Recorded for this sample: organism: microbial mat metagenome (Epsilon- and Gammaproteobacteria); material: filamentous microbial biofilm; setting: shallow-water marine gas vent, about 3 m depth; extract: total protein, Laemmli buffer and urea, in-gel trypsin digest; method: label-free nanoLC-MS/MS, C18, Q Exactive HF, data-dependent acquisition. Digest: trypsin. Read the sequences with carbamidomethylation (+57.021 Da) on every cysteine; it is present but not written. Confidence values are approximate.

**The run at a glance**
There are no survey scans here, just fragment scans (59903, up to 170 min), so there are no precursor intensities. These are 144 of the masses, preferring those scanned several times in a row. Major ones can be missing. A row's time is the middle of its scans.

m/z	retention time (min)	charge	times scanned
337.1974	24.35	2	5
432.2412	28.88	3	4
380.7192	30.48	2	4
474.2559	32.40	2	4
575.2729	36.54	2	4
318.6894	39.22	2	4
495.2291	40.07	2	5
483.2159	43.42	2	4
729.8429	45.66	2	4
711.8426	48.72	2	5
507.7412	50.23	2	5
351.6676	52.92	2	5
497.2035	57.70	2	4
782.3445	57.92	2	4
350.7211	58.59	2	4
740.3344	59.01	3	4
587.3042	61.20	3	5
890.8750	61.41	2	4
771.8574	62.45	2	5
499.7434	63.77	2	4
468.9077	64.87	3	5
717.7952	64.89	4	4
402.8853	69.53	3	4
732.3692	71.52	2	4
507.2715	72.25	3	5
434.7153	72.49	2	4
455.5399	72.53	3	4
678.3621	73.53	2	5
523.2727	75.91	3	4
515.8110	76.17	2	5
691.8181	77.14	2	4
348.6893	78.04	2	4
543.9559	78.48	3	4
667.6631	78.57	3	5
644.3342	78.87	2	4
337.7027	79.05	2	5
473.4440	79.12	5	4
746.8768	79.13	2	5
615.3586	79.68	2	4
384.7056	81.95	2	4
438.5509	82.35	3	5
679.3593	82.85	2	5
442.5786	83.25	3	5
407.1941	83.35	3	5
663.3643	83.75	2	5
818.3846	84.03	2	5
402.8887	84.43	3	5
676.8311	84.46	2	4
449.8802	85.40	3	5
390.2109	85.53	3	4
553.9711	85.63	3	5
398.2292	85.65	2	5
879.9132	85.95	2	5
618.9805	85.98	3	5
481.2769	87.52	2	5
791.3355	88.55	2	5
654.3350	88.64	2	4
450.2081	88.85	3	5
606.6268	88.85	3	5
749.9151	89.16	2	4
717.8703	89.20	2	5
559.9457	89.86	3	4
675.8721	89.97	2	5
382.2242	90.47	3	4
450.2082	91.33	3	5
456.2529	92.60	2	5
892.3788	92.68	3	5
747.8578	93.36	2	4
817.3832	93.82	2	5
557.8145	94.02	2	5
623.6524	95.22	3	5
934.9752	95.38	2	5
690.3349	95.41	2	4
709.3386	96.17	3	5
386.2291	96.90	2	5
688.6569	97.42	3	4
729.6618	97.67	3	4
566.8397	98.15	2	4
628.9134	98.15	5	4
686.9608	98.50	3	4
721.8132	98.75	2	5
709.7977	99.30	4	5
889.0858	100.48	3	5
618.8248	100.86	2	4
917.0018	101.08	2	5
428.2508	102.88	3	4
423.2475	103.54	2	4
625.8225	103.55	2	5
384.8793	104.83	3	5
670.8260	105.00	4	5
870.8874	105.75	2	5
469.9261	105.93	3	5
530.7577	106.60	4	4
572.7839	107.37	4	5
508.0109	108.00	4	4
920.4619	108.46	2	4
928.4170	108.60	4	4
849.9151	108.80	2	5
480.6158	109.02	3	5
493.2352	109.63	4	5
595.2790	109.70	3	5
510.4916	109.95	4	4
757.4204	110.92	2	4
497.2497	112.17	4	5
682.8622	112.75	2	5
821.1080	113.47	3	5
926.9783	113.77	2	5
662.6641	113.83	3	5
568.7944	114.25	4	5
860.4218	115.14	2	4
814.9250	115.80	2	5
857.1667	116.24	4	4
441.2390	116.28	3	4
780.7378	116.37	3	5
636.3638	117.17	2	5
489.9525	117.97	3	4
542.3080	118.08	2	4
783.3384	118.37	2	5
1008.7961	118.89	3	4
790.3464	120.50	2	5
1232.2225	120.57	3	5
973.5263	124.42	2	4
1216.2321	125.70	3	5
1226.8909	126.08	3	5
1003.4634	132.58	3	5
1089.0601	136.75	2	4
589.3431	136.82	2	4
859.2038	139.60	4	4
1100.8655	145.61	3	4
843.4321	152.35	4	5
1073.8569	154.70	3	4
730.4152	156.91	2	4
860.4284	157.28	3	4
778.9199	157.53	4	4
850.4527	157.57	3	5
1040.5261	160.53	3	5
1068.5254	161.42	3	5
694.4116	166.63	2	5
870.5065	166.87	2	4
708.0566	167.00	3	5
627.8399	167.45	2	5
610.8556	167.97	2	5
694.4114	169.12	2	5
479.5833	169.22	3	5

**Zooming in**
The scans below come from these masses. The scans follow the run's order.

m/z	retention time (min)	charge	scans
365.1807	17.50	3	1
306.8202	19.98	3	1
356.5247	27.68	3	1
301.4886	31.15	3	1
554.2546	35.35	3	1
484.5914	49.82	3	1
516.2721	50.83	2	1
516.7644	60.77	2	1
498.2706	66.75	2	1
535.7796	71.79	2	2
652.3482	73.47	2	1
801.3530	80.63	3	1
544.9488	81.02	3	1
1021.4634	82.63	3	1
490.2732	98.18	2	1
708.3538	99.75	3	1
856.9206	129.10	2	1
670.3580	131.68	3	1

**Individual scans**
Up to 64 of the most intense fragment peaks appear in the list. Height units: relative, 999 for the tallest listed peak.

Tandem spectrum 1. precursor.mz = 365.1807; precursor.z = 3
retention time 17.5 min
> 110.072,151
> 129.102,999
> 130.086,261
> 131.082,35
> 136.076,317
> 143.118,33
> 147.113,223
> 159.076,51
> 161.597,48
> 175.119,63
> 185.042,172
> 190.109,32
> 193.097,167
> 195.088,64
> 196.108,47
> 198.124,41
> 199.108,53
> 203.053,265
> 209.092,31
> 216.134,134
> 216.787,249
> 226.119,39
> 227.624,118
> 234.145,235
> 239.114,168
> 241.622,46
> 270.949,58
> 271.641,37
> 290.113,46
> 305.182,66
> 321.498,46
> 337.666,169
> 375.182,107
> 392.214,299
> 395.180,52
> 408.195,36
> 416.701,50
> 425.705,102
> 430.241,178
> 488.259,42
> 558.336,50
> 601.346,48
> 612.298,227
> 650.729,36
Plausible peptides:
1. DKTHGYSASK	high, 99%
Identified fragments:
> 110.072,151 Imm-H
> 129.102,999 y1-H2O
> 130.086,261 y1-NH3
> 131.082,35 int(SA-CO)
> 136.076,317 Imm-Y
> 143.118,33 ?
> 147.113,223 y1
> 159.076,51 int(SA)
> 161.597,48 ?
> 175.119,63 ?
> 185.042,172 ?
> 190.109,32 ?
> 193.097,167 ?
> 195.088,64 int(HG)
> 196.108,47 ?
> 198.124,41 ?
> 199.108,53 ?
> 203.053,265 ?
> 209.092,31 ?
> 216.134,134 a2
> 216.787,249 ?
> 226.119,39 b2-H2O
> 227.624,118 ?
> 234.145,235 y2
> 239.114,168 int(TH)
> 241.622,46 b4++
> 270.949,58 ?
> 271.641,37 ?
> 290.113,46 ?
> 305.182,66 y3
> 321.498,46 ?
> 337.666,169 ?
> 375.182,107 y7++
> 392.214,299 y4
> 395.180,52 b7++
> 408.195,36 ?
> 416.701,50 y8-H2O++
> 425.705,102 y8++
> 430.241,178 ?
> 488.259,42 ?
> 558.336,50 ?
> 601.346,48 ?
> 612.298,227 y6
> 650.729,36 ?

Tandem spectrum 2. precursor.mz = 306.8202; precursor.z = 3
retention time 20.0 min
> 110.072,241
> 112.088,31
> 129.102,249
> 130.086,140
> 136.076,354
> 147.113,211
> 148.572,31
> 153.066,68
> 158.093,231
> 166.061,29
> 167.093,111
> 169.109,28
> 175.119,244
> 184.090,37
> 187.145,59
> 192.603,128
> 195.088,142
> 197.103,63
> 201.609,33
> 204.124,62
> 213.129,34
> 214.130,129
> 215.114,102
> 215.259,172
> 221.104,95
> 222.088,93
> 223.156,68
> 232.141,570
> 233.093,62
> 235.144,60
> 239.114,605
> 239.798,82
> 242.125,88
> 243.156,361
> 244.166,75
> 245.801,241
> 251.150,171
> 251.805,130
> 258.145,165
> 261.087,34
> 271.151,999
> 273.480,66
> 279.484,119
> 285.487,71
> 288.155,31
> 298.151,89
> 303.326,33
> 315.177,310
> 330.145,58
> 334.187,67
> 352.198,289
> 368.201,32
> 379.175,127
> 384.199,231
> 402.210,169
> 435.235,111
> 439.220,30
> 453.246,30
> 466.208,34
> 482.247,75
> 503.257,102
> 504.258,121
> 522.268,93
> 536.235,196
Plausible peptides:
1. THLTSM[+15.9949]GR	high, 99%
Identified fragments:
> 110.072,241 Imm-H
> 112.088,31 Imm-R-NH3
> 129.102,249 ?
> 130.086,140 ?
> 136.076,354 ?
> 147.113,211 ?
> 148.572,31 ?
> 153.066,68 ?
> 158.093,231 y1-NH3
> 166.061,29 ?
> 167.093,111 ?
> 169.109,28 ?
> 175.119,244 y1
> 184.090,37 ?
> 187.145,59 ?
> 192.603,128 ?
> 195.088,142 ?
> 197.103,63 ?
> 201.609,33 ?
> 204.124,62 ?
> 213.129,34 ?
> 214.130,129 y2-H2O
> 215.114,102 y2-NH3
> 215.259,172 ?
> 221.104,95 b2-H2O
> 222.088,93 ?
> 223.156,68 ?
> 232.141,570 y2
> 233.093,62 ?
> 235.144,60 ?
> 239.114,605 b2
> 239.798,82 ?
> 242.125,88 ?
> 243.156,361 ?
> 244.166,75 ?
> 245.801,241 ?
> 251.150,171 ?
> 251.805,130 ?
> 258.145,165 ?
> 261.087,34 ?
> 271.151,999 ?
> 273.480,66 ?
> 279.484,119 ?
> 285.487,71 parent-CH4SO+++
> 288.155,31 ?
> 298.151,89 ?
> 303.326,33 ?
> 315.177,310 y3-CH4SO
> 330.145,58 ?
> 334.187,67 b3-H2O
> 352.198,289 b3
> 368.201,32 ?
> 379.175,127 y3
> 384.199,231 ?
> 402.210,169 y4-CH4SO
> 435.235,111 b4-H2O
> 439.220,30 ?
> 453.246,30 b4
> 466.208,34 y4
> 482.247,75 ?
> 503.257,102 y5-CH4SO
> 504.258,121 ?
> 522.268,93 b5-H2O
> 536.235,196 ?

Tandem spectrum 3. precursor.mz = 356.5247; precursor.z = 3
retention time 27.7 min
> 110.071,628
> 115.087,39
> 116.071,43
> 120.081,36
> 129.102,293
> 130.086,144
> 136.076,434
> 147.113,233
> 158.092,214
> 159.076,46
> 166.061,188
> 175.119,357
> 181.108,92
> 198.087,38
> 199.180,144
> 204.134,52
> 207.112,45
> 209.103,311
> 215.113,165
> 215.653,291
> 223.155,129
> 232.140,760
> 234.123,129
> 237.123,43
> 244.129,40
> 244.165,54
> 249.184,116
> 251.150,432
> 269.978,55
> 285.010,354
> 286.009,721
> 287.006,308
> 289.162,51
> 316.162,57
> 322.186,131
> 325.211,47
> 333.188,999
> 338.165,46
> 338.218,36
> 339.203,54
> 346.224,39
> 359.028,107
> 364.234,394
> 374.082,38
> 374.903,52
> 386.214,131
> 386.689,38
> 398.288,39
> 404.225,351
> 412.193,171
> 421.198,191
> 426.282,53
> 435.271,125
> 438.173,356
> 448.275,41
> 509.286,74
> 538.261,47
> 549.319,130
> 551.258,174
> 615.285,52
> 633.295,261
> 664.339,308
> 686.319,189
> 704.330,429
Plausible peptides:
1. IIHAGGDATGR	low, 50%
2. ILHAGGDATGR	low, 50%
The sequence fits with Ile and with Leu.
Identified fragments under the best match:
> 110.071,628 Imm-H
> 115.087,39 ?
> 116.071,43 ?
> 120.081,36 ?
> 129.102,293 ?
> 130.086,144 ?
> 136.076,434 ?
> 147.113,233 ?
> 158.092,214 y1-NH3
> 159.076,46 int(TG)
> 166.061,188 ?
> 175.119,357 y1
> 181.108,92 int(HA-CO)
> 198.087,38 ?
> 199.180,144 a2
> 204.134,52 ?
> 207.112,45 ?
> 209.103,311 int(HA)
> 215.113,165 y2-NH3
> 215.653,291 ?
> 223.155,129 int(IH-CO)
> 232.140,760 y2
> 234.123,129 ?
> 237.123,43 ?
> 244.129,40 ?
> 244.165,54 ?
> 249.184,116 ?
> 251.150,432 int(IH)
> 269.978,55 ?
> 285.010,354 ?
> 286.009,721 ?
> 287.006,308 ?
> 289.162,51 ?
> 316.162,57 y3-NH3
> 322.186,131 int(IHA)
> 325.211,47 ?
> 333.188,999 y3
> 338.165,46 ?
> 338.218,36 ?
> 339.203,54 ?
> 346.224,39 b3-H2O
> 359.028,107 ?
> 364.234,394 b3
> 374.082,38 ?
> 374.903,52 ?
> 386.214,131 y4-H2O
> 386.689,38 ?
> 398.288,39 ?
> 404.225,351 y4
> 412.193,171 y9-H2O++
> 421.198,191 y9++
> 426.282,53 ?
> 435.271,125 b4
> 438.173,356 ?
> 448.275,41 ?
> 509.286,74 ?
> 538.261,47 ?
> 549.319,130 b6
> 551.258,174 ?
> 615.285,52 y7-H2O
> 633.295,261 y7
> 664.339,308 b7
> 686.319,189 y8-H2O
> 704.330,429 y8

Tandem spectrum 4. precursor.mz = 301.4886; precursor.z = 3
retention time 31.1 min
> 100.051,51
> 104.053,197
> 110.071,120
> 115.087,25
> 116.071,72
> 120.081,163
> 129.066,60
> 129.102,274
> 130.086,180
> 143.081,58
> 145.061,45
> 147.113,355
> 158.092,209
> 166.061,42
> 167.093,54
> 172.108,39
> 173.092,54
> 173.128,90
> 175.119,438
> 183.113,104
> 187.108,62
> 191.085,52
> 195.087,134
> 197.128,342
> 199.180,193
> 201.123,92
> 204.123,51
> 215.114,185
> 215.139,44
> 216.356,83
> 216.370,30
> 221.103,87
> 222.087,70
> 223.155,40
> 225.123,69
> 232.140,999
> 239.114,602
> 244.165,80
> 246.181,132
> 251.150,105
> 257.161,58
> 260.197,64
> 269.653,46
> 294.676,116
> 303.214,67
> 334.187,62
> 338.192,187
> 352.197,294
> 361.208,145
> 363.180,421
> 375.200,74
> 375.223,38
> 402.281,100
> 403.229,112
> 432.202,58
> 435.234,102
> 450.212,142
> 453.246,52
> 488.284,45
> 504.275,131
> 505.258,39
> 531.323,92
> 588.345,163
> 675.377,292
Compared with scan 2, this peptide measures about 15.99 Da lighter. Shared peaks include that scan's b2, b3, b4, y1 and y2. Moved by the same mass: that scan's y3 to 363.180, y4 to 450.212.
Plausible peptides:
1. THLTSMGR	high, 99%
Identified fragments:
> 100.051,51 ?
> 104.053,197 Imm-M
> 110.071,120 Imm-H
> 115.087,25 ?
> 116.071,72 ?
> 120.081,163 ?
> 129.066,60 ?
> 129.102,274 ?
> 130.086,180 ?
> 143.081,58 ?
> 145.061,45 ?
> 147.113,355 ?
> 158.092,209 y1-NH3
> 166.061,42 ?
> 167.093,54 ?
> 172.108,39 ?
> 173.092,54 ?
> 173.128,90 ?
> 175.119,438 y1
> 183.113,104 ?
> 187.108,62 ?
> 191.085,52 ?
> 195.087,134 ?
> 197.128,342 int(LT-H2O)
> 199.180,193 ?
> 201.123,92 ?
> 204.123,51 ?
> 215.114,185 y2-NH3
> 215.139,44 int(LT)
> 216.356,83 ?
> 216.370,30 ?
> 221.103,87 b2-H2O
> 222.087,70 ?
> 223.155,40 int(HL-CO)
> 225.123,69 ?
> 232.140,999 y2
> 239.114,602 b2
> 244.165,80 ?
> 246.181,132 ?
> 251.150,105 int(HL)
> 257.161,58 ?
> 260.197,64 ?
> 269.653,46 ?
> 294.676,116 ?
> 303.214,67 ?
> 334.187,62 b3-H2O
> 338.192,187 ?
> 352.197,294 b3
> 361.208,145 ?
> 363.180,421 y3
> 375.200,74 ?
> 375.223,38 ?
> 402.281,100 ?
> 403.229,112 ?
> 432.202,58 y4-H2O
> 435.234,102 b4-H2O
> 450.212,142 y4
> 453.246,52 b4
> 488.284,45 ?
> 504.275,131 ?
> 505.258,39 ?
> 531.323,92 ?
> 588.345,163 ?
> 675.377,292 ?

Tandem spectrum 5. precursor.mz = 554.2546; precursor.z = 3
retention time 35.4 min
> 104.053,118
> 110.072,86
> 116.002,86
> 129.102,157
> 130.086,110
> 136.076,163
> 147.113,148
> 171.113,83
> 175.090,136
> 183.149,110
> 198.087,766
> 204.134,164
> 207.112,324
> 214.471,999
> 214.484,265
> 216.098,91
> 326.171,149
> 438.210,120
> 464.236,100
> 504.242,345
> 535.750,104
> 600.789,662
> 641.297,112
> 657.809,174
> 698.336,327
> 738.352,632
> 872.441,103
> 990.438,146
Plausible peptides:
1. GSAMNPIDHPHGGGEGK	high, 99%
Identified fragments:
> 104.053,118 Imm-M
> 110.072,86 Imm-H
> 116.002,86 ?
> 129.102,157 y1-H2O
> 130.086,110 y1-NH3
> 136.076,163 ?
> 147.113,148 y1
> 171.113,83 ?
> 175.090,136 ?
> 183.149,110 ?
> 198.087,766 b3-H2O
> 204.134,164 y2
> 207.112,324 ?
> 214.471,999 ?
> 214.484,265 ?
> 216.098,91 b3
> 326.171,149 int(PID)
> 438.210,120 y9++
> 464.236,100 ?
> 504.242,345 y6
> 535.750,104 ?
> 600.789,662 y12++
> 641.297,112 y7
> 657.809,174 y13++
> 698.336,327 ?
> 738.352,632 y8
> 872.441,103 ?
> 990.438,146 y10

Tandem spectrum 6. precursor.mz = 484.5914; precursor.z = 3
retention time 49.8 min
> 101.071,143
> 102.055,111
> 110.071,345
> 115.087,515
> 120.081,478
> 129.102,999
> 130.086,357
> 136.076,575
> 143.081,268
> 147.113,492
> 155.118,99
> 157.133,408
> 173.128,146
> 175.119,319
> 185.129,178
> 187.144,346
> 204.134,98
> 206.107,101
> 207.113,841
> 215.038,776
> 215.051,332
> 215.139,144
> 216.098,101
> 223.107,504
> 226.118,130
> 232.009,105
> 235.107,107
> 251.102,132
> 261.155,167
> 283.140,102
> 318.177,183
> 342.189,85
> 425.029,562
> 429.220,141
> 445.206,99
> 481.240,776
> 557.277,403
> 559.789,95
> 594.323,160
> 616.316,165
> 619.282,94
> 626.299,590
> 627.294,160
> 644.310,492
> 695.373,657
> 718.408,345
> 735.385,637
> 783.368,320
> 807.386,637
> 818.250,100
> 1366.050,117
Plausible peptides:
1. RNASQSITIYGNK	high, 99%
Identified fragments:
> 101.071,143 Imm-Q
> 102.055,111 ?
> 110.071,345 ?
> 115.087,515 ?
> 120.081,478 ?
> 129.102,999 y1-H2O
> 130.086,357 y1-NH3
> 136.076,575 Imm-Y
> 143.081,268 ?
> 147.113,492 y1
> 155.118,99 ?
> 157.133,408 ?
> 173.128,146 ?
> 175.119,319 ?
> 185.129,178 ?
> 187.144,346 ?
> 204.134,98 ?
> 206.107,101 b4-H2O++
> 207.113,841 ?
> 215.038,776 ?
> 215.051,332 ?
> 215.139,144 ?
> 216.098,101 ?
> 223.107,504 ?
> 226.118,130 ?
> 232.009,105 ?
> 235.107,107 ?
> 251.102,132 ?
> 261.155,167 y2
> 283.140,102 ?
> 318.177,183 y3
> 342.189,85 b3
> 425.029,562 ?
> 429.220,141 b4
> 445.206,99 ?
> 481.240,776 y4
> 557.277,403 b5
> 559.789,95 ?
> 594.323,160 y5
> 616.316,165 a6
> 619.282,94 ?
> 626.299,590 b6-H2O
> 627.294,160 ?
> 644.310,492 b6
> 695.373,657 y6
> 718.408,345 ?
> 735.385,637 ?
> 783.368,320 ?
> 807.386,637 ?
> 818.250,100 ?
> 1366.050,117 ?

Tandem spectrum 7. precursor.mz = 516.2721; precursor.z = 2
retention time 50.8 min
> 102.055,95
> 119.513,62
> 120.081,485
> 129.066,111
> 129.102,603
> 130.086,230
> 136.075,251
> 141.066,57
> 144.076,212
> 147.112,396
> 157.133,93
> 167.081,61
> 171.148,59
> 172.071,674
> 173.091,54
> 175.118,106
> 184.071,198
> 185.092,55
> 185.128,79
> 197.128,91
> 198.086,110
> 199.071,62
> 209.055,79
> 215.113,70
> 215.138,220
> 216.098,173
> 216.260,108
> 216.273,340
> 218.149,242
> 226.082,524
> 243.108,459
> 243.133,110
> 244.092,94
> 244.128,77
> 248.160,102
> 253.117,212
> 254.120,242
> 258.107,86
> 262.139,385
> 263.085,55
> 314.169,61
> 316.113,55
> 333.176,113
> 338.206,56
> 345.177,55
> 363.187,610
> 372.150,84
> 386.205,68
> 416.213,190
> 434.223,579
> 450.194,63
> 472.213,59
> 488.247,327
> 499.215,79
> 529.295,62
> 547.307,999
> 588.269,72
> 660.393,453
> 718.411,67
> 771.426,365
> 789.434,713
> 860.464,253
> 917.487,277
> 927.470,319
Plausible peptides:
1. NGAEILATDK	high, 99%
Identified fragments:
> 102.055,95 Imm-E
> 119.513,62 ?
> 120.081,485 ?
> 129.066,111 int(GA)
> 129.102,603 y1-H2O
> 130.086,230 y1-NH3
> 136.075,251 ?
> 141.066,57 ?
> 144.076,212 a2
> 147.112,396 y1
> 157.133,93 int(LA-CO)
> 167.081,61 ?
> 171.148,59 ?
> 172.071,674 b2
> 173.091,54 int(AT)
> 175.118,106 ?
> 184.071,198 ?
> 185.092,55 ?
> 185.128,79 int(LA)
> 197.128,91 ?
> 198.086,110 ?
> 199.071,62 ?
> 209.055,79 ?
> 215.113,70 a3
> 215.138,220 int(EI-CO)
> 216.098,173 ?
> 216.260,108 ?
> 216.273,340 ?
> 218.149,242 ?
> 226.082,524 b3-NH3
> 243.108,459 b3
> 243.133,110 int(EI)
> 244.092,94 ?
> 244.128,77 y2-H2O
> 248.160,102 ?
> 253.117,212 ?
> 254.120,242 ?
> 258.107,86 int(GAE)
> 262.139,385 y2
> 263.085,55 ?
> 314.169,61 int(AEI)
> 316.113,55 ?
> 333.176,113 ?
> 338.206,56 ?
> 345.177,55 y3-H2O
> 363.187,610 y3
> 372.150,84 b4
> 386.205,68 ?
> 416.213,190 y4-H2O
> 434.223,579 y4
> 450.194,63 ?
> 472.213,59 ?
> 488.247,327 ?
> 499.215,79 ?
> 529.295,62 y5-H2O
> 547.307,999 y5
> 588.269,72 ?
> 660.393,453 y6
> 718.411,67 ?
> 771.426,365 y7-H2O
> 789.434,713 y7
> 860.464,253 y8
> 917.487,277 y9
> 927.470,319 ?

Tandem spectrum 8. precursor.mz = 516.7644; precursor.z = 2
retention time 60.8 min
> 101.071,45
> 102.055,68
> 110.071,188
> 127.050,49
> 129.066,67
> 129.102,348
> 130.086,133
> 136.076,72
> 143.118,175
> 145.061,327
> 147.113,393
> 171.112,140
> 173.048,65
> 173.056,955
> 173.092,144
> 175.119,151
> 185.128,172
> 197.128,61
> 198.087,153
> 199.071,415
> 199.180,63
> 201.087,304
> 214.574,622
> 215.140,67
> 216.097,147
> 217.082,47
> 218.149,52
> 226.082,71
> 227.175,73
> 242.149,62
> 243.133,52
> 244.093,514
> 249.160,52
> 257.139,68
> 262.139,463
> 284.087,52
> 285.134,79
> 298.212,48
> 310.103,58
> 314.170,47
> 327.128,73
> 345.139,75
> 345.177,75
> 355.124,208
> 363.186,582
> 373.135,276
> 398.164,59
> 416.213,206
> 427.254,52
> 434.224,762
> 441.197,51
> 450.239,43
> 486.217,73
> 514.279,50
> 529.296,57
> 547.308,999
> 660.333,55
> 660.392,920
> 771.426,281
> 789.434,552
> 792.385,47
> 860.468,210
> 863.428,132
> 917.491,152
Compared with scan 7, the neutral mass is about 0.98 Da heavier. The peaks in common include scan 7's y2, y3, y4, y5, y6, y7, y8 and y9. Shifted by that mass: scan 7's b2 to 173.056, b3 to 244.093, b4 to 373.135.
Plausible peptides:
1. N[+0.9840]GAEILATDK	high, 99%
Identified fragments:
> 101.071,45 int(GA-CO)
> 102.055,68 Imm-E
> 110.071,188 ?
> 127.050,49 ?
> 129.066,67 int(GA)
> 129.102,348 y1-H2O
> 130.086,133 y1-NH3
> 136.076,72 ?
> 143.118,175 ?
> 145.061,327 a2
> 147.113,393 y1
> 171.112,140 ?
> 173.048,65 ?
> 173.056,955 b2
> 173.092,144 int(AT)
> 175.119,151 ?
> 185.128,172 int(LA)
> 197.128,61 ?
> 198.087,153 ?
> 199.071,415 int(TD-H2O)
> 199.180,63 int(IL-CO)
> 201.087,304 int(AE)
> 214.574,622 ?
> 215.140,67 int(EI-CO)
> 216.097,147 a3
> 217.082,47 int(TD)
> 218.149,52 ?
> 226.082,71 b3-H2O
> 227.175,73 int(IL)
> 242.149,62 ?
> 243.133,52 int(EI)
> 244.093,514 b3
> 249.160,52 ?
> 257.139,68 ?
> 262.139,463 y2
> 284.087,52 ?
> 285.134,79 ?
> 298.212,48 int(ILA)
> 310.103,58 ?
> 314.170,47 int(AEI)
> 327.128,73 ?
> 345.139,75 a4
> 345.177,75 y3-H2O
> 355.124,208 b4-H2O
> 363.186,582 y3
> 373.135,276 b4
> 398.164,59 ?
> 416.213,206 y4-H2O
> 427.254,52 int(AEIL)
> 434.224,762 y4
> 441.197,51 ?
> 450.239,43 ?
> 486.217,73 b5
> 514.279,50 ?
> 529.296,57 y5-H2O
> 547.308,999 y5
> 660.333,55 ?
> 660.392,920 y6
> 771.426,281 y7-H2O
> 789.434,552 y7
> 792.385,47 ?
> 860.468,210 y8
> 863.428,132 ?
> 917.491,152 y9

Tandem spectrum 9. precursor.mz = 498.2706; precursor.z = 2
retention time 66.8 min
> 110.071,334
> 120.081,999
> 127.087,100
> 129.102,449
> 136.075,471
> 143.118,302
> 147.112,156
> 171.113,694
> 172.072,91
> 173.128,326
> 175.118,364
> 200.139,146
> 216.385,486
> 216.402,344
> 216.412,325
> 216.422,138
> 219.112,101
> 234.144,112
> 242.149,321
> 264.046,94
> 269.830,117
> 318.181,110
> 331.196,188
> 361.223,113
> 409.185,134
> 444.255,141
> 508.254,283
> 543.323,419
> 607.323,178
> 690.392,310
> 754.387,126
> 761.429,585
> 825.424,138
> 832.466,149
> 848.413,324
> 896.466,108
Plausible peptides:
1. VAAFVVSM[+15.9949]R	high, 99%
Identified fragments:
> 110.071,334 ?
> 120.081,999 Imm-F
> 127.087,100 ?
> 129.102,449 ?
> 136.075,471 ?
> 143.118,302 a2
> 147.112,156 ?
> 171.113,694 b2
> 172.072,91 ?
> 173.128,326 ?
> 175.118,364 y1
> 200.139,146 ?
> 216.385,486 ?
> 216.402,344 ?
> 216.412,325 ?
> 216.422,138 ?
> 219.112,101 ?
> 234.144,112 ?
> 242.149,321 b3
> 264.046,94 ?
> 269.830,117 ?
> 318.181,110 int(AFV)
> 331.196,188 ?
> 361.223,113 ?
> 409.185,134 y3
> 444.255,141 y4-CH4SO
> 508.254,283 y4
> 543.323,419 y5-CH4SO
> 607.323,178 y5
> 690.392,310 y6-CH4SO
> 754.387,126 y6
> 761.429,585 y7-CH4SO
> 825.424,138 y7
> 832.466,149 y8-CH4SO
> 848.413,324 ?
> 896.466,108 y8

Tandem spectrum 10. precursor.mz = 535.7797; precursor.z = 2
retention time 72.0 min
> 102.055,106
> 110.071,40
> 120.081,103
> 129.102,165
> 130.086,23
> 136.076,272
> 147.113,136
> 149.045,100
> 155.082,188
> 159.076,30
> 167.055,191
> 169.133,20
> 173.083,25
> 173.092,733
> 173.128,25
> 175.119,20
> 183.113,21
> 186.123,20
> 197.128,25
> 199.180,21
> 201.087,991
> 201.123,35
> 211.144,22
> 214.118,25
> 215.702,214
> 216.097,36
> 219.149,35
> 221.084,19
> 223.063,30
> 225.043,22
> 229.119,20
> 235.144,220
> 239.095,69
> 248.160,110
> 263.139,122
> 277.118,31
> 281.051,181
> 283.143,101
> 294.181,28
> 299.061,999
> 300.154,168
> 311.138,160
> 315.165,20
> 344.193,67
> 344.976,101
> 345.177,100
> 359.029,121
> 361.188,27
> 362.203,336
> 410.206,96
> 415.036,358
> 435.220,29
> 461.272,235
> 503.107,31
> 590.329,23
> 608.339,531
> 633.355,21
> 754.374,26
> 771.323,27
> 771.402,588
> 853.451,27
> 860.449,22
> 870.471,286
Plausible peptides:
1. AEVYFVNTK	high, 99%
Identified fragments:
> 102.055,106 Imm-E
> 110.071,40 ?
> 120.081,103 Imm-F
> 129.102,165 y1-H2O
> 130.086,23 y1-NH3
> 136.076,272 Imm-Y
> 147.113,136 y1
> 149.045,100 ?
> 155.082,188 ?
> 159.076,30 ?
> 167.055,191 ?
> 169.133,20 ?
> 173.083,25 ?
> 173.092,733 a2
> 173.128,25 ?
> 175.119,20 ?
> 183.113,21 ?
> 186.123,20 int(VN-CO)
> 197.128,25 ?
> 199.180,21 ?
> 201.087,991 b2
> 201.123,35 int(EV-CO)
> 211.144,22 ?
> 214.118,25 int(VN)
> 215.702,214 ?
> 216.097,36 int(NT)
> 219.149,35 ?
> 221.084,19 ?
> 223.063,30 ?
> 225.043,22 ?
> 229.119,20 int(EV)
> 235.144,220 int(VY-CO)
> 239.095,69 ?
> 248.160,110 y2
> 263.139,122 int(VY)
> 277.118,31 ?
> 281.051,181 ?
> 283.143,101 int(YF-CO)
> 294.181,28 ?
> 299.061,999 ?
> 300.154,168 b3
> 311.138,160 int(YF)
> 315.165,20 int(VNT)
> 344.193,67 y3-H2O
> 344.976,101 ?
> 345.177,100 y3-NH3
> 359.029,121 ?
> 361.188,27 int(FVN)
> 362.203,336 y3
> 410.206,96 int(VYF)
> 415.036,358 ?
> 435.220,29 ?
> 461.272,235 y4
> 503.107,31 ?
> 590.329,23 y5-H2O
> 608.339,531 y5
> 633.355,21 ?
> 754.374,26 y6-NH3
> 771.323,27 ?
> 771.402,588 y6
> 853.451,27 y7-NH3
> 860.449,22 ?
> 870.471,286 y7

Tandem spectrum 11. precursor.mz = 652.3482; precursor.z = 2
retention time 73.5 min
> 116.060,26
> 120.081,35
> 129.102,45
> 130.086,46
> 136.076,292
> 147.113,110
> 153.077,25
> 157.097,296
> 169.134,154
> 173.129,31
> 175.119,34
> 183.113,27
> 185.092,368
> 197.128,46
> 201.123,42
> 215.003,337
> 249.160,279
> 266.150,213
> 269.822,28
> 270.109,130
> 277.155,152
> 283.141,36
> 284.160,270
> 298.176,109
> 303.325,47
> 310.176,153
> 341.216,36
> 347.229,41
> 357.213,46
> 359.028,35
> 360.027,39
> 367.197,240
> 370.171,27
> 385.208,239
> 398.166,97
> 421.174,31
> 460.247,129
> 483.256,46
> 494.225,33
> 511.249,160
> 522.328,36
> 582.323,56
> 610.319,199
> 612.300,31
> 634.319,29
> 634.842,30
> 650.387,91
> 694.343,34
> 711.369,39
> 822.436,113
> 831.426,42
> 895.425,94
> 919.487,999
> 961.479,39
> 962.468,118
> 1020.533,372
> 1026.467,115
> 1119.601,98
Plausible peptides:
1. SPVTPGDQLVYK	high, 99%
Identified fragments:
> 116.060,26 ?
> 120.081,35 ?
> 129.102,45 y1-H2O
> 130.086,46 y1-NH3
> 136.076,292 Imm-Y
> 147.113,110 y1
> 153.077,25 ?
> 157.097,296 a2
> 169.134,154 int(PV-CO)
> 173.129,31 int(VT-CO)
> 175.119,34 ?
> 183.113,27 int(VT-H2O)
> 185.092,368 b2
> 197.128,46 int(PV)
> 201.123,42 int(VT)
> 215.003,337 ?
> 249.160,279 ?
> 266.150,213 b3-H2O
> 269.822,28 ?
> 270.109,130 int(PGD)
> 277.155,152 ?
> 283.141,36 ?
> 284.160,270 b3
> 298.176,109 int(PVT)
> 303.325,47 ?
> 310.176,153 y2
> 341.216,36 int(QLV)
> 347.229,41 ?
> 357.213,46 a4
> 359.028,35 ?
> 360.027,39 ?
> 367.197,240 b4-H2O
> 370.171,27 ?
> 385.208,239 b4
> 398.166,97 int(PGDQ)
> 421.174,31 ?
> 460.247,129 y8++
> 483.256,46 ?
> 494.225,33 ?
> 511.249,160 int(PGDQL)
> 522.328,36 y4
> 582.323,56 ?
> 610.319,199 int(PGDQLV)
> 612.300,31 ?
> 634.319,29 ?
> 634.842,30 ?
> 650.387,91 y5
> 694.343,34 ?
> 711.369,39 ?
> 822.436,113 y7
> 831.426,42 ?
> 895.425,94 ?
> 919.487,999 y8
> 961.479,39 ?
> 962.468,118 ?
> 1020.533,372 y9
> 1026.467,115 ?
> 1119.601,98 y10

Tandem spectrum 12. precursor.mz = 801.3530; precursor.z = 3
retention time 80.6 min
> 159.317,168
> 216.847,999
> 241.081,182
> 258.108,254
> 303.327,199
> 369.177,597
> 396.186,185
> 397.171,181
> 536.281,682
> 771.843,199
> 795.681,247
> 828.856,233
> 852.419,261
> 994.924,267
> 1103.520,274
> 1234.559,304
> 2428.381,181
Plausible peptides:
1. QEGVFNADSGYMGGHTTNPTYR	fairly high, 90%
Identified fragments:
> 159.317,168 ?
> 216.847,999 ?
> 241.081,182 b2-NH3
> 258.108,254 b2
> 303.327,199 ?
> 369.177,597 ?
> 396.186,185 b4-H2O
> 397.171,181 b4-NH3
> 536.281,682 y4
> 771.843,199 ?
> 795.681,247 parent-NH3+++
> 828.856,233 y15++
> 852.419,261 y7
> 994.924,267 y18++
> 1103.520,274 y10
> 1234.559,304 y11
> 2428.381,181 ?

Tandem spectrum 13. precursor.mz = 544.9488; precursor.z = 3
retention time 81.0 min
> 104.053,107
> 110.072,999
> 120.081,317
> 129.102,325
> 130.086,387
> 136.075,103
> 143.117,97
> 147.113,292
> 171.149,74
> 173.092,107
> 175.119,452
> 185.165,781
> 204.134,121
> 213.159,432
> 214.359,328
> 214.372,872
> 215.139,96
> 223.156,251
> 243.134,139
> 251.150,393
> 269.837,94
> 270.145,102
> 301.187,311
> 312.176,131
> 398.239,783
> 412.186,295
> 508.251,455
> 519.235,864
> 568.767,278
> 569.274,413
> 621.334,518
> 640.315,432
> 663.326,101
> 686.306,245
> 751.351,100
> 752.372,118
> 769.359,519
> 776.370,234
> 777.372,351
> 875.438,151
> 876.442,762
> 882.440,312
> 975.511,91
Plausible peptides:
1. HLCFAGHVDVVPPGK	high, 99%
Identified fragments:
> 104.053,107 ?
> 110.072,999 Imm-H
> 120.081,317 Imm-F
> 129.102,325 y1-H2O
> 130.086,387 y1-NH3
> 136.075,103 ?
> 143.117,97 ?
> 147.113,292 y1
> 171.149,74 ?
> 173.092,107 ?
> 175.119,452 ?
> 185.165,781 ?
> 204.134,121 y2
> 213.159,432 ?
> 214.359,328 ?
> 214.372,872 ?
> 215.139,96 ?
> 223.156,251 a2
> 243.134,139 ?
> 251.150,393 b2
> 269.837,94 ?
> 270.145,102 ?
> 301.187,311 y3
> 312.176,131 ?
> 398.239,783 y4
> 412.186,295 b7++
> 508.251,455 ?
> 519.235,864 b9++
> 568.767,278 b10++
> 569.274,413 ?
> 621.334,518 ?
> 640.315,432 ?
> 663.326,101 ?
> 686.306,245 b6
> 751.351,100 ?
> 752.372,118 ?
> 769.359,519 ?
> 776.370,234 ?
> 777.372,351 ?
> 875.438,151 ?
> 876.442,762 ?
> 882.440,312 ?
> 975.511,91 ?

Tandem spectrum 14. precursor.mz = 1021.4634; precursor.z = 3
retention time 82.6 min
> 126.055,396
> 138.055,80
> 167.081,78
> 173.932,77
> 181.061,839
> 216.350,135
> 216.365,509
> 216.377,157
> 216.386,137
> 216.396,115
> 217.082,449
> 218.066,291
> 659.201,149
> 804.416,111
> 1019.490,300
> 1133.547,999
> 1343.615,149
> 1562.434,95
Plausible peptides:
1. SESDTELDTFITDNSAMANTDRQM[+15.9949]QPK via the M+1 peak	low, 50%
2. something else	low, 50%
Identified fragments:
> 126.055,396 ?
> 138.055,80 ?
> 167.081,78 ?
> 173.932,77 ?
> 181.061,839 ?
> 216.350,135 ?
> 216.365,509 ?
> 216.377,157 ?
> 216.386,137 ?
> 216.396,115 ?
> 217.082,449 b2
> 218.066,291 ?
> 659.201,149 ?
> 804.416,111 ?
> 1019.490,300 y8
> 1133.547,999 y9
> 1343.615,149 ?
> 1562.434,95 ?

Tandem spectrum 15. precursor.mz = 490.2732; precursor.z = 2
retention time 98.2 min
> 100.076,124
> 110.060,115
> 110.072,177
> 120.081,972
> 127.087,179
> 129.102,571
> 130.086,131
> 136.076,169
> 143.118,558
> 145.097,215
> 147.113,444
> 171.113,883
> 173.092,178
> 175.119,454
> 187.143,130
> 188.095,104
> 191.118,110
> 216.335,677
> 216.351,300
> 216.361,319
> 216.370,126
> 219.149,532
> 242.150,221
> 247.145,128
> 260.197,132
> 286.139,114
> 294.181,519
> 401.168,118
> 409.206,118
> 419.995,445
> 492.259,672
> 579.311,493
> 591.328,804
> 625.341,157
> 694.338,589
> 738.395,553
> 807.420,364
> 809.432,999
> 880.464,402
Compared with scan 9, this peptide measures about 15.99 Da lighter. The peaks in common include that scan's b2, b3 and y1. Shifted by that mass: scan 9's y4 to 492.259, y5 to 591.328, y6 to 738.395, y7 to 809.432, y8 to 880.464.
Plausible peptides:
1. VAAFVVSMR	high, 99%
Identified fragments:
> 100.076,124 ?
> 110.060,115 ?
> 110.072,177 ?
> 120.081,972 Imm-F
> 127.087,179 ?
> 129.102,571 ?
> 130.086,131 ?
> 136.076,169 ?
> 143.118,558 a2
> 145.097,215 ?
> 147.113,444 ?
> 171.113,883 b2
> 173.092,178 ?
> 175.119,454 y1
> 187.143,130 ?
> 188.095,104 ?
> 191.118,110 ?
> 216.335,677 ?
> 216.351,300 ?
> 216.361,319 ?
> 216.370,126 ?
> 219.149,532 int(FV-CO)
> 242.150,221 b3
> 247.145,128 int(FV)
> 260.197,132 ?
> 286.139,114 ?
> 294.181,519 ?
> 401.168,118 ?
> 409.206,118 ?
> 419.995,445 ?
> 492.259,672 y4
> 579.311,493 ?
> 591.328,804 y5
> 625.341,157 ?
> 694.338,589 ?
> 738.395,553 y6
> 807.420,364 ?
> 809.432,999 y7
> 880.464,402 y8

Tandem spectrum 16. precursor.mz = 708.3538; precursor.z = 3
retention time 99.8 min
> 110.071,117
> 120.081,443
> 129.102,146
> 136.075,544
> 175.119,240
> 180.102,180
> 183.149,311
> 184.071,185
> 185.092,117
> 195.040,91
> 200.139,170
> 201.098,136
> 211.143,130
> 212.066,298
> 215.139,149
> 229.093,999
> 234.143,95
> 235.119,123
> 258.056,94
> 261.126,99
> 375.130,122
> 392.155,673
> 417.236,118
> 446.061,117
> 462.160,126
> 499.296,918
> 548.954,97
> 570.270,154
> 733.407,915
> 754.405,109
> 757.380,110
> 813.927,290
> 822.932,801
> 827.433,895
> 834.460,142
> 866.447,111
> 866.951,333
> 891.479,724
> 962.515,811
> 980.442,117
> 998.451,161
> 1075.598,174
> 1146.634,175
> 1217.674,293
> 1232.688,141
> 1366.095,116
Plausible peptides:
1. NNYSPIGCAALAGTPHPINR	high, 99%
Identified fragments:
> 110.071,117 Imm-H
> 120.081,443 ?
> 129.102,146 ?
> 136.075,544 Imm-Y
> 175.119,240 y1
> 180.102,180 ?
> 183.149,311 int(PI-CO)
> 184.071,185 ?
> 185.092,117 int(SP)
> 195.040,91 ?
> 200.139,170 ?
> 201.098,136 a2
> 211.143,130 int(PI)
> 212.066,298 b2-NH3
> 215.139,149 ?
> 229.093,999 b2
> 234.143,95 ?
> 235.119,123 int(PH)
> 258.056,94 ?
> 261.126,99 ?
> 375.130,122 b3-NH3
> 392.155,673 b3
> 417.236,118 ?
> 446.061,117 ?
> 462.160,126 b4-NH3
> 499.296,918 y4
> 548.954,97 ?
> 570.270,154 int(PIGCAA)
> 733.407,915 y6
> 754.405,109 ?
> 757.380,110 ?
> 813.927,290 y16-H2O++
> 822.932,801 y16++
> 827.433,895 ?
> 834.460,142 y7
> 866.447,111 y17++
> 866.951,333 ?
> 891.479,724 y8
> 962.515,811 y9
> 980.442,117 ?
> 998.451,161 ?
> 1075.598,174 y10
> 1146.634,175 y11
> 1217.674,293 y12
> 1232.688,141 ?
> 1366.095,116 ?

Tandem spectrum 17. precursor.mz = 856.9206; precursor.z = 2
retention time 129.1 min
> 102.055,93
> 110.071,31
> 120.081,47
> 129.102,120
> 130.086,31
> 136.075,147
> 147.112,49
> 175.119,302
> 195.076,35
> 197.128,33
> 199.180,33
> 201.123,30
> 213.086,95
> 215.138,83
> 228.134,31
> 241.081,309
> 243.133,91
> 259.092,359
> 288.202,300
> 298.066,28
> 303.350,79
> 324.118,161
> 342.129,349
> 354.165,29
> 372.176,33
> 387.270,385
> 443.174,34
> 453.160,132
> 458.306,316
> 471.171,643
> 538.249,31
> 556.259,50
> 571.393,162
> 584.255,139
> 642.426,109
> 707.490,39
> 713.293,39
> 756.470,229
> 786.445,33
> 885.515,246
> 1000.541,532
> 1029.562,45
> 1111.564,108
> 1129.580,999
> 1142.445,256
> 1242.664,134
Plausible peptides:
1. [-17.0265]-QTEEIEDENALAVIR	high, 99%
Identified fragments:
> 102.055,93 Imm-E
> 110.071,31 ?
> 120.081,47 ?
> 129.102,120 ?
> 130.086,31 ?
> 136.075,147 ?
> 147.112,49 ?
> 175.119,302 y1
> 195.076,35 b2-H2O
> 197.128,33 ?
> 199.180,33 ?
> 201.123,30 ?
> 213.086,95 b2
> 215.138,83 int(EI-CO)
> 228.134,31 ?
> 241.081,309 int(EE-H2O)
> 243.133,91 int(EI)
> 259.092,359 int(EE)
> 288.202,300 y2
> 298.066,28 ?
> 303.350,79 ?
> 324.118,161 b3-H2O
> 342.129,349 b3
> 354.165,29 int(EEI-H2O)
> 372.176,33 int(EEI)
> 387.270,385 y3
> 443.174,34 a4
> 453.160,132 b4-H2O
> 458.306,316 y4
> 471.171,643 b4
> 538.249,31 ?
> 556.259,50 a5
> 571.393,162 y5
> 584.255,139 b5
> 642.426,109 y6
> 707.490,39 ?
> 713.293,39 b6
> 756.470,229 y7
> 786.445,33 ?
> 885.515,246 y8
> 1000.541,532 y9
> 1029.562,45 ?
> 1111.564,108 y10-H2O
> 1129.580,999 y10
> 1142.445,256 b10
> 1242.664,134 y11

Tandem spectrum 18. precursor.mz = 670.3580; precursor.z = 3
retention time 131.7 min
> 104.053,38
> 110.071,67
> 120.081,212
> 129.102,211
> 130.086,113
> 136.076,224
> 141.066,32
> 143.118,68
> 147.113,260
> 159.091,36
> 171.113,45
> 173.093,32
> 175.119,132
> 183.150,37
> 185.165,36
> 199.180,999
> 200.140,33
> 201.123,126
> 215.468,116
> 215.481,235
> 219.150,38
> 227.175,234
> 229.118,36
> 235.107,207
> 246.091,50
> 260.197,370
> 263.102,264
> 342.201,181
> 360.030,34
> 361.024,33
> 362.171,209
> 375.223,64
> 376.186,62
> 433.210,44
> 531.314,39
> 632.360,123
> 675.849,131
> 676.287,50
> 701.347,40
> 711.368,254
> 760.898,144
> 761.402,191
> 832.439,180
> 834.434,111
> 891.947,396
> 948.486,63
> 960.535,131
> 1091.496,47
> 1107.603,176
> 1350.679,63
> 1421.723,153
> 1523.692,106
Plausible peptides:
1. IIDFVAAEFKNETGVDIK	high, 99%
Identified fragments:
> 104.053,38 ?
> 110.071,67 ?
> 120.081,212 Imm-F
> 129.102,211 y1-H2O
> 130.086,113 y1-NH3
> 136.076,224 ?
> 141.066,32 ?
> 143.118,68 int(VA-CO)
> 147.113,260 y1
> 159.091,36 ?
> 171.113,45 int(VA)
> 173.093,32 ?
> 175.119,132 ?
> 183.150,37 ?
> 185.165,36 ?
> 199.180,999 a2
> 200.140,33 ?
> 201.123,126 int(ID-CO)
> 215.468,116 ?
> 215.481,235 ?
> 219.150,38 ?
> 227.175,234 b2
> 229.118,36 int(ID)
> 235.107,207 int(DF-CO)
> 246.091,50 ?
> 260.197,370 y2
> 263.102,264 int(DF)
> 342.201,181 b3
> 360.030,34 ?
> 361.024,33 ?
> 362.171,209 int(DFV)
> 375.223,64 y3
> 376.186,62 int(IDF)
> 433.210,44 int(DFVA)
> 531.314,39 y5
> 632.360,123 y6
> 675.849,131 y12++
> 676.287,50 ?
> 701.347,40 ?
> 711.368,254 y13++
> 760.898,144 y14++
> 761.402,191 y7
> 832.439,180 ?
> 834.434,111 y15++
> 891.947,396 y16++
> 948.486,63 y17++
> 960.535,131 ?
> 1091.496,47 ?
> 1107.603,176 ?
> 1350.679,63 y12
> 1421.723,153 y13
> 1523.692,106 ?

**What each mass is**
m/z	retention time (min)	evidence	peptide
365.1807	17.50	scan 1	DKTHGYSASK
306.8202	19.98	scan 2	THLTSM[+15.9949]GR
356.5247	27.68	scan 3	IIHAGGDATGR (I or L uncertain)
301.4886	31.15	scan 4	THLTSMGR
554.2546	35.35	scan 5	GSAMNPIDHPHGGGEGK
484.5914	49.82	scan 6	RNASQSITIYGNK
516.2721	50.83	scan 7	NGAEILATDK
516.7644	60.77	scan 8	N[+0.9840]GAEILATDK
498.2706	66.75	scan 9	VAAFVVSM[+15.9949]R
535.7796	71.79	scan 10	AEVYFVNTK
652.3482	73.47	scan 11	SPVTPGDQLVYK
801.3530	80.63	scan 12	QEGVFNADSGYMGGHTTNPTYR
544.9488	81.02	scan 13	HLCFAGHVDVVPPGK
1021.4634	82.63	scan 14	SESDTELDTFITDNSAMANTDRQM[+15.9949]QPK via the M+1 peak (uncertain)
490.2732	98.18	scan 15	VAAFVVSMR
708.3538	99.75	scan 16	NNYSPIGCAALAGTPHPINR
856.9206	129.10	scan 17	[-17.0265]-QTEEIEDENALAVIR
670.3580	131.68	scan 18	IIDFVAAEFKNETGVDIK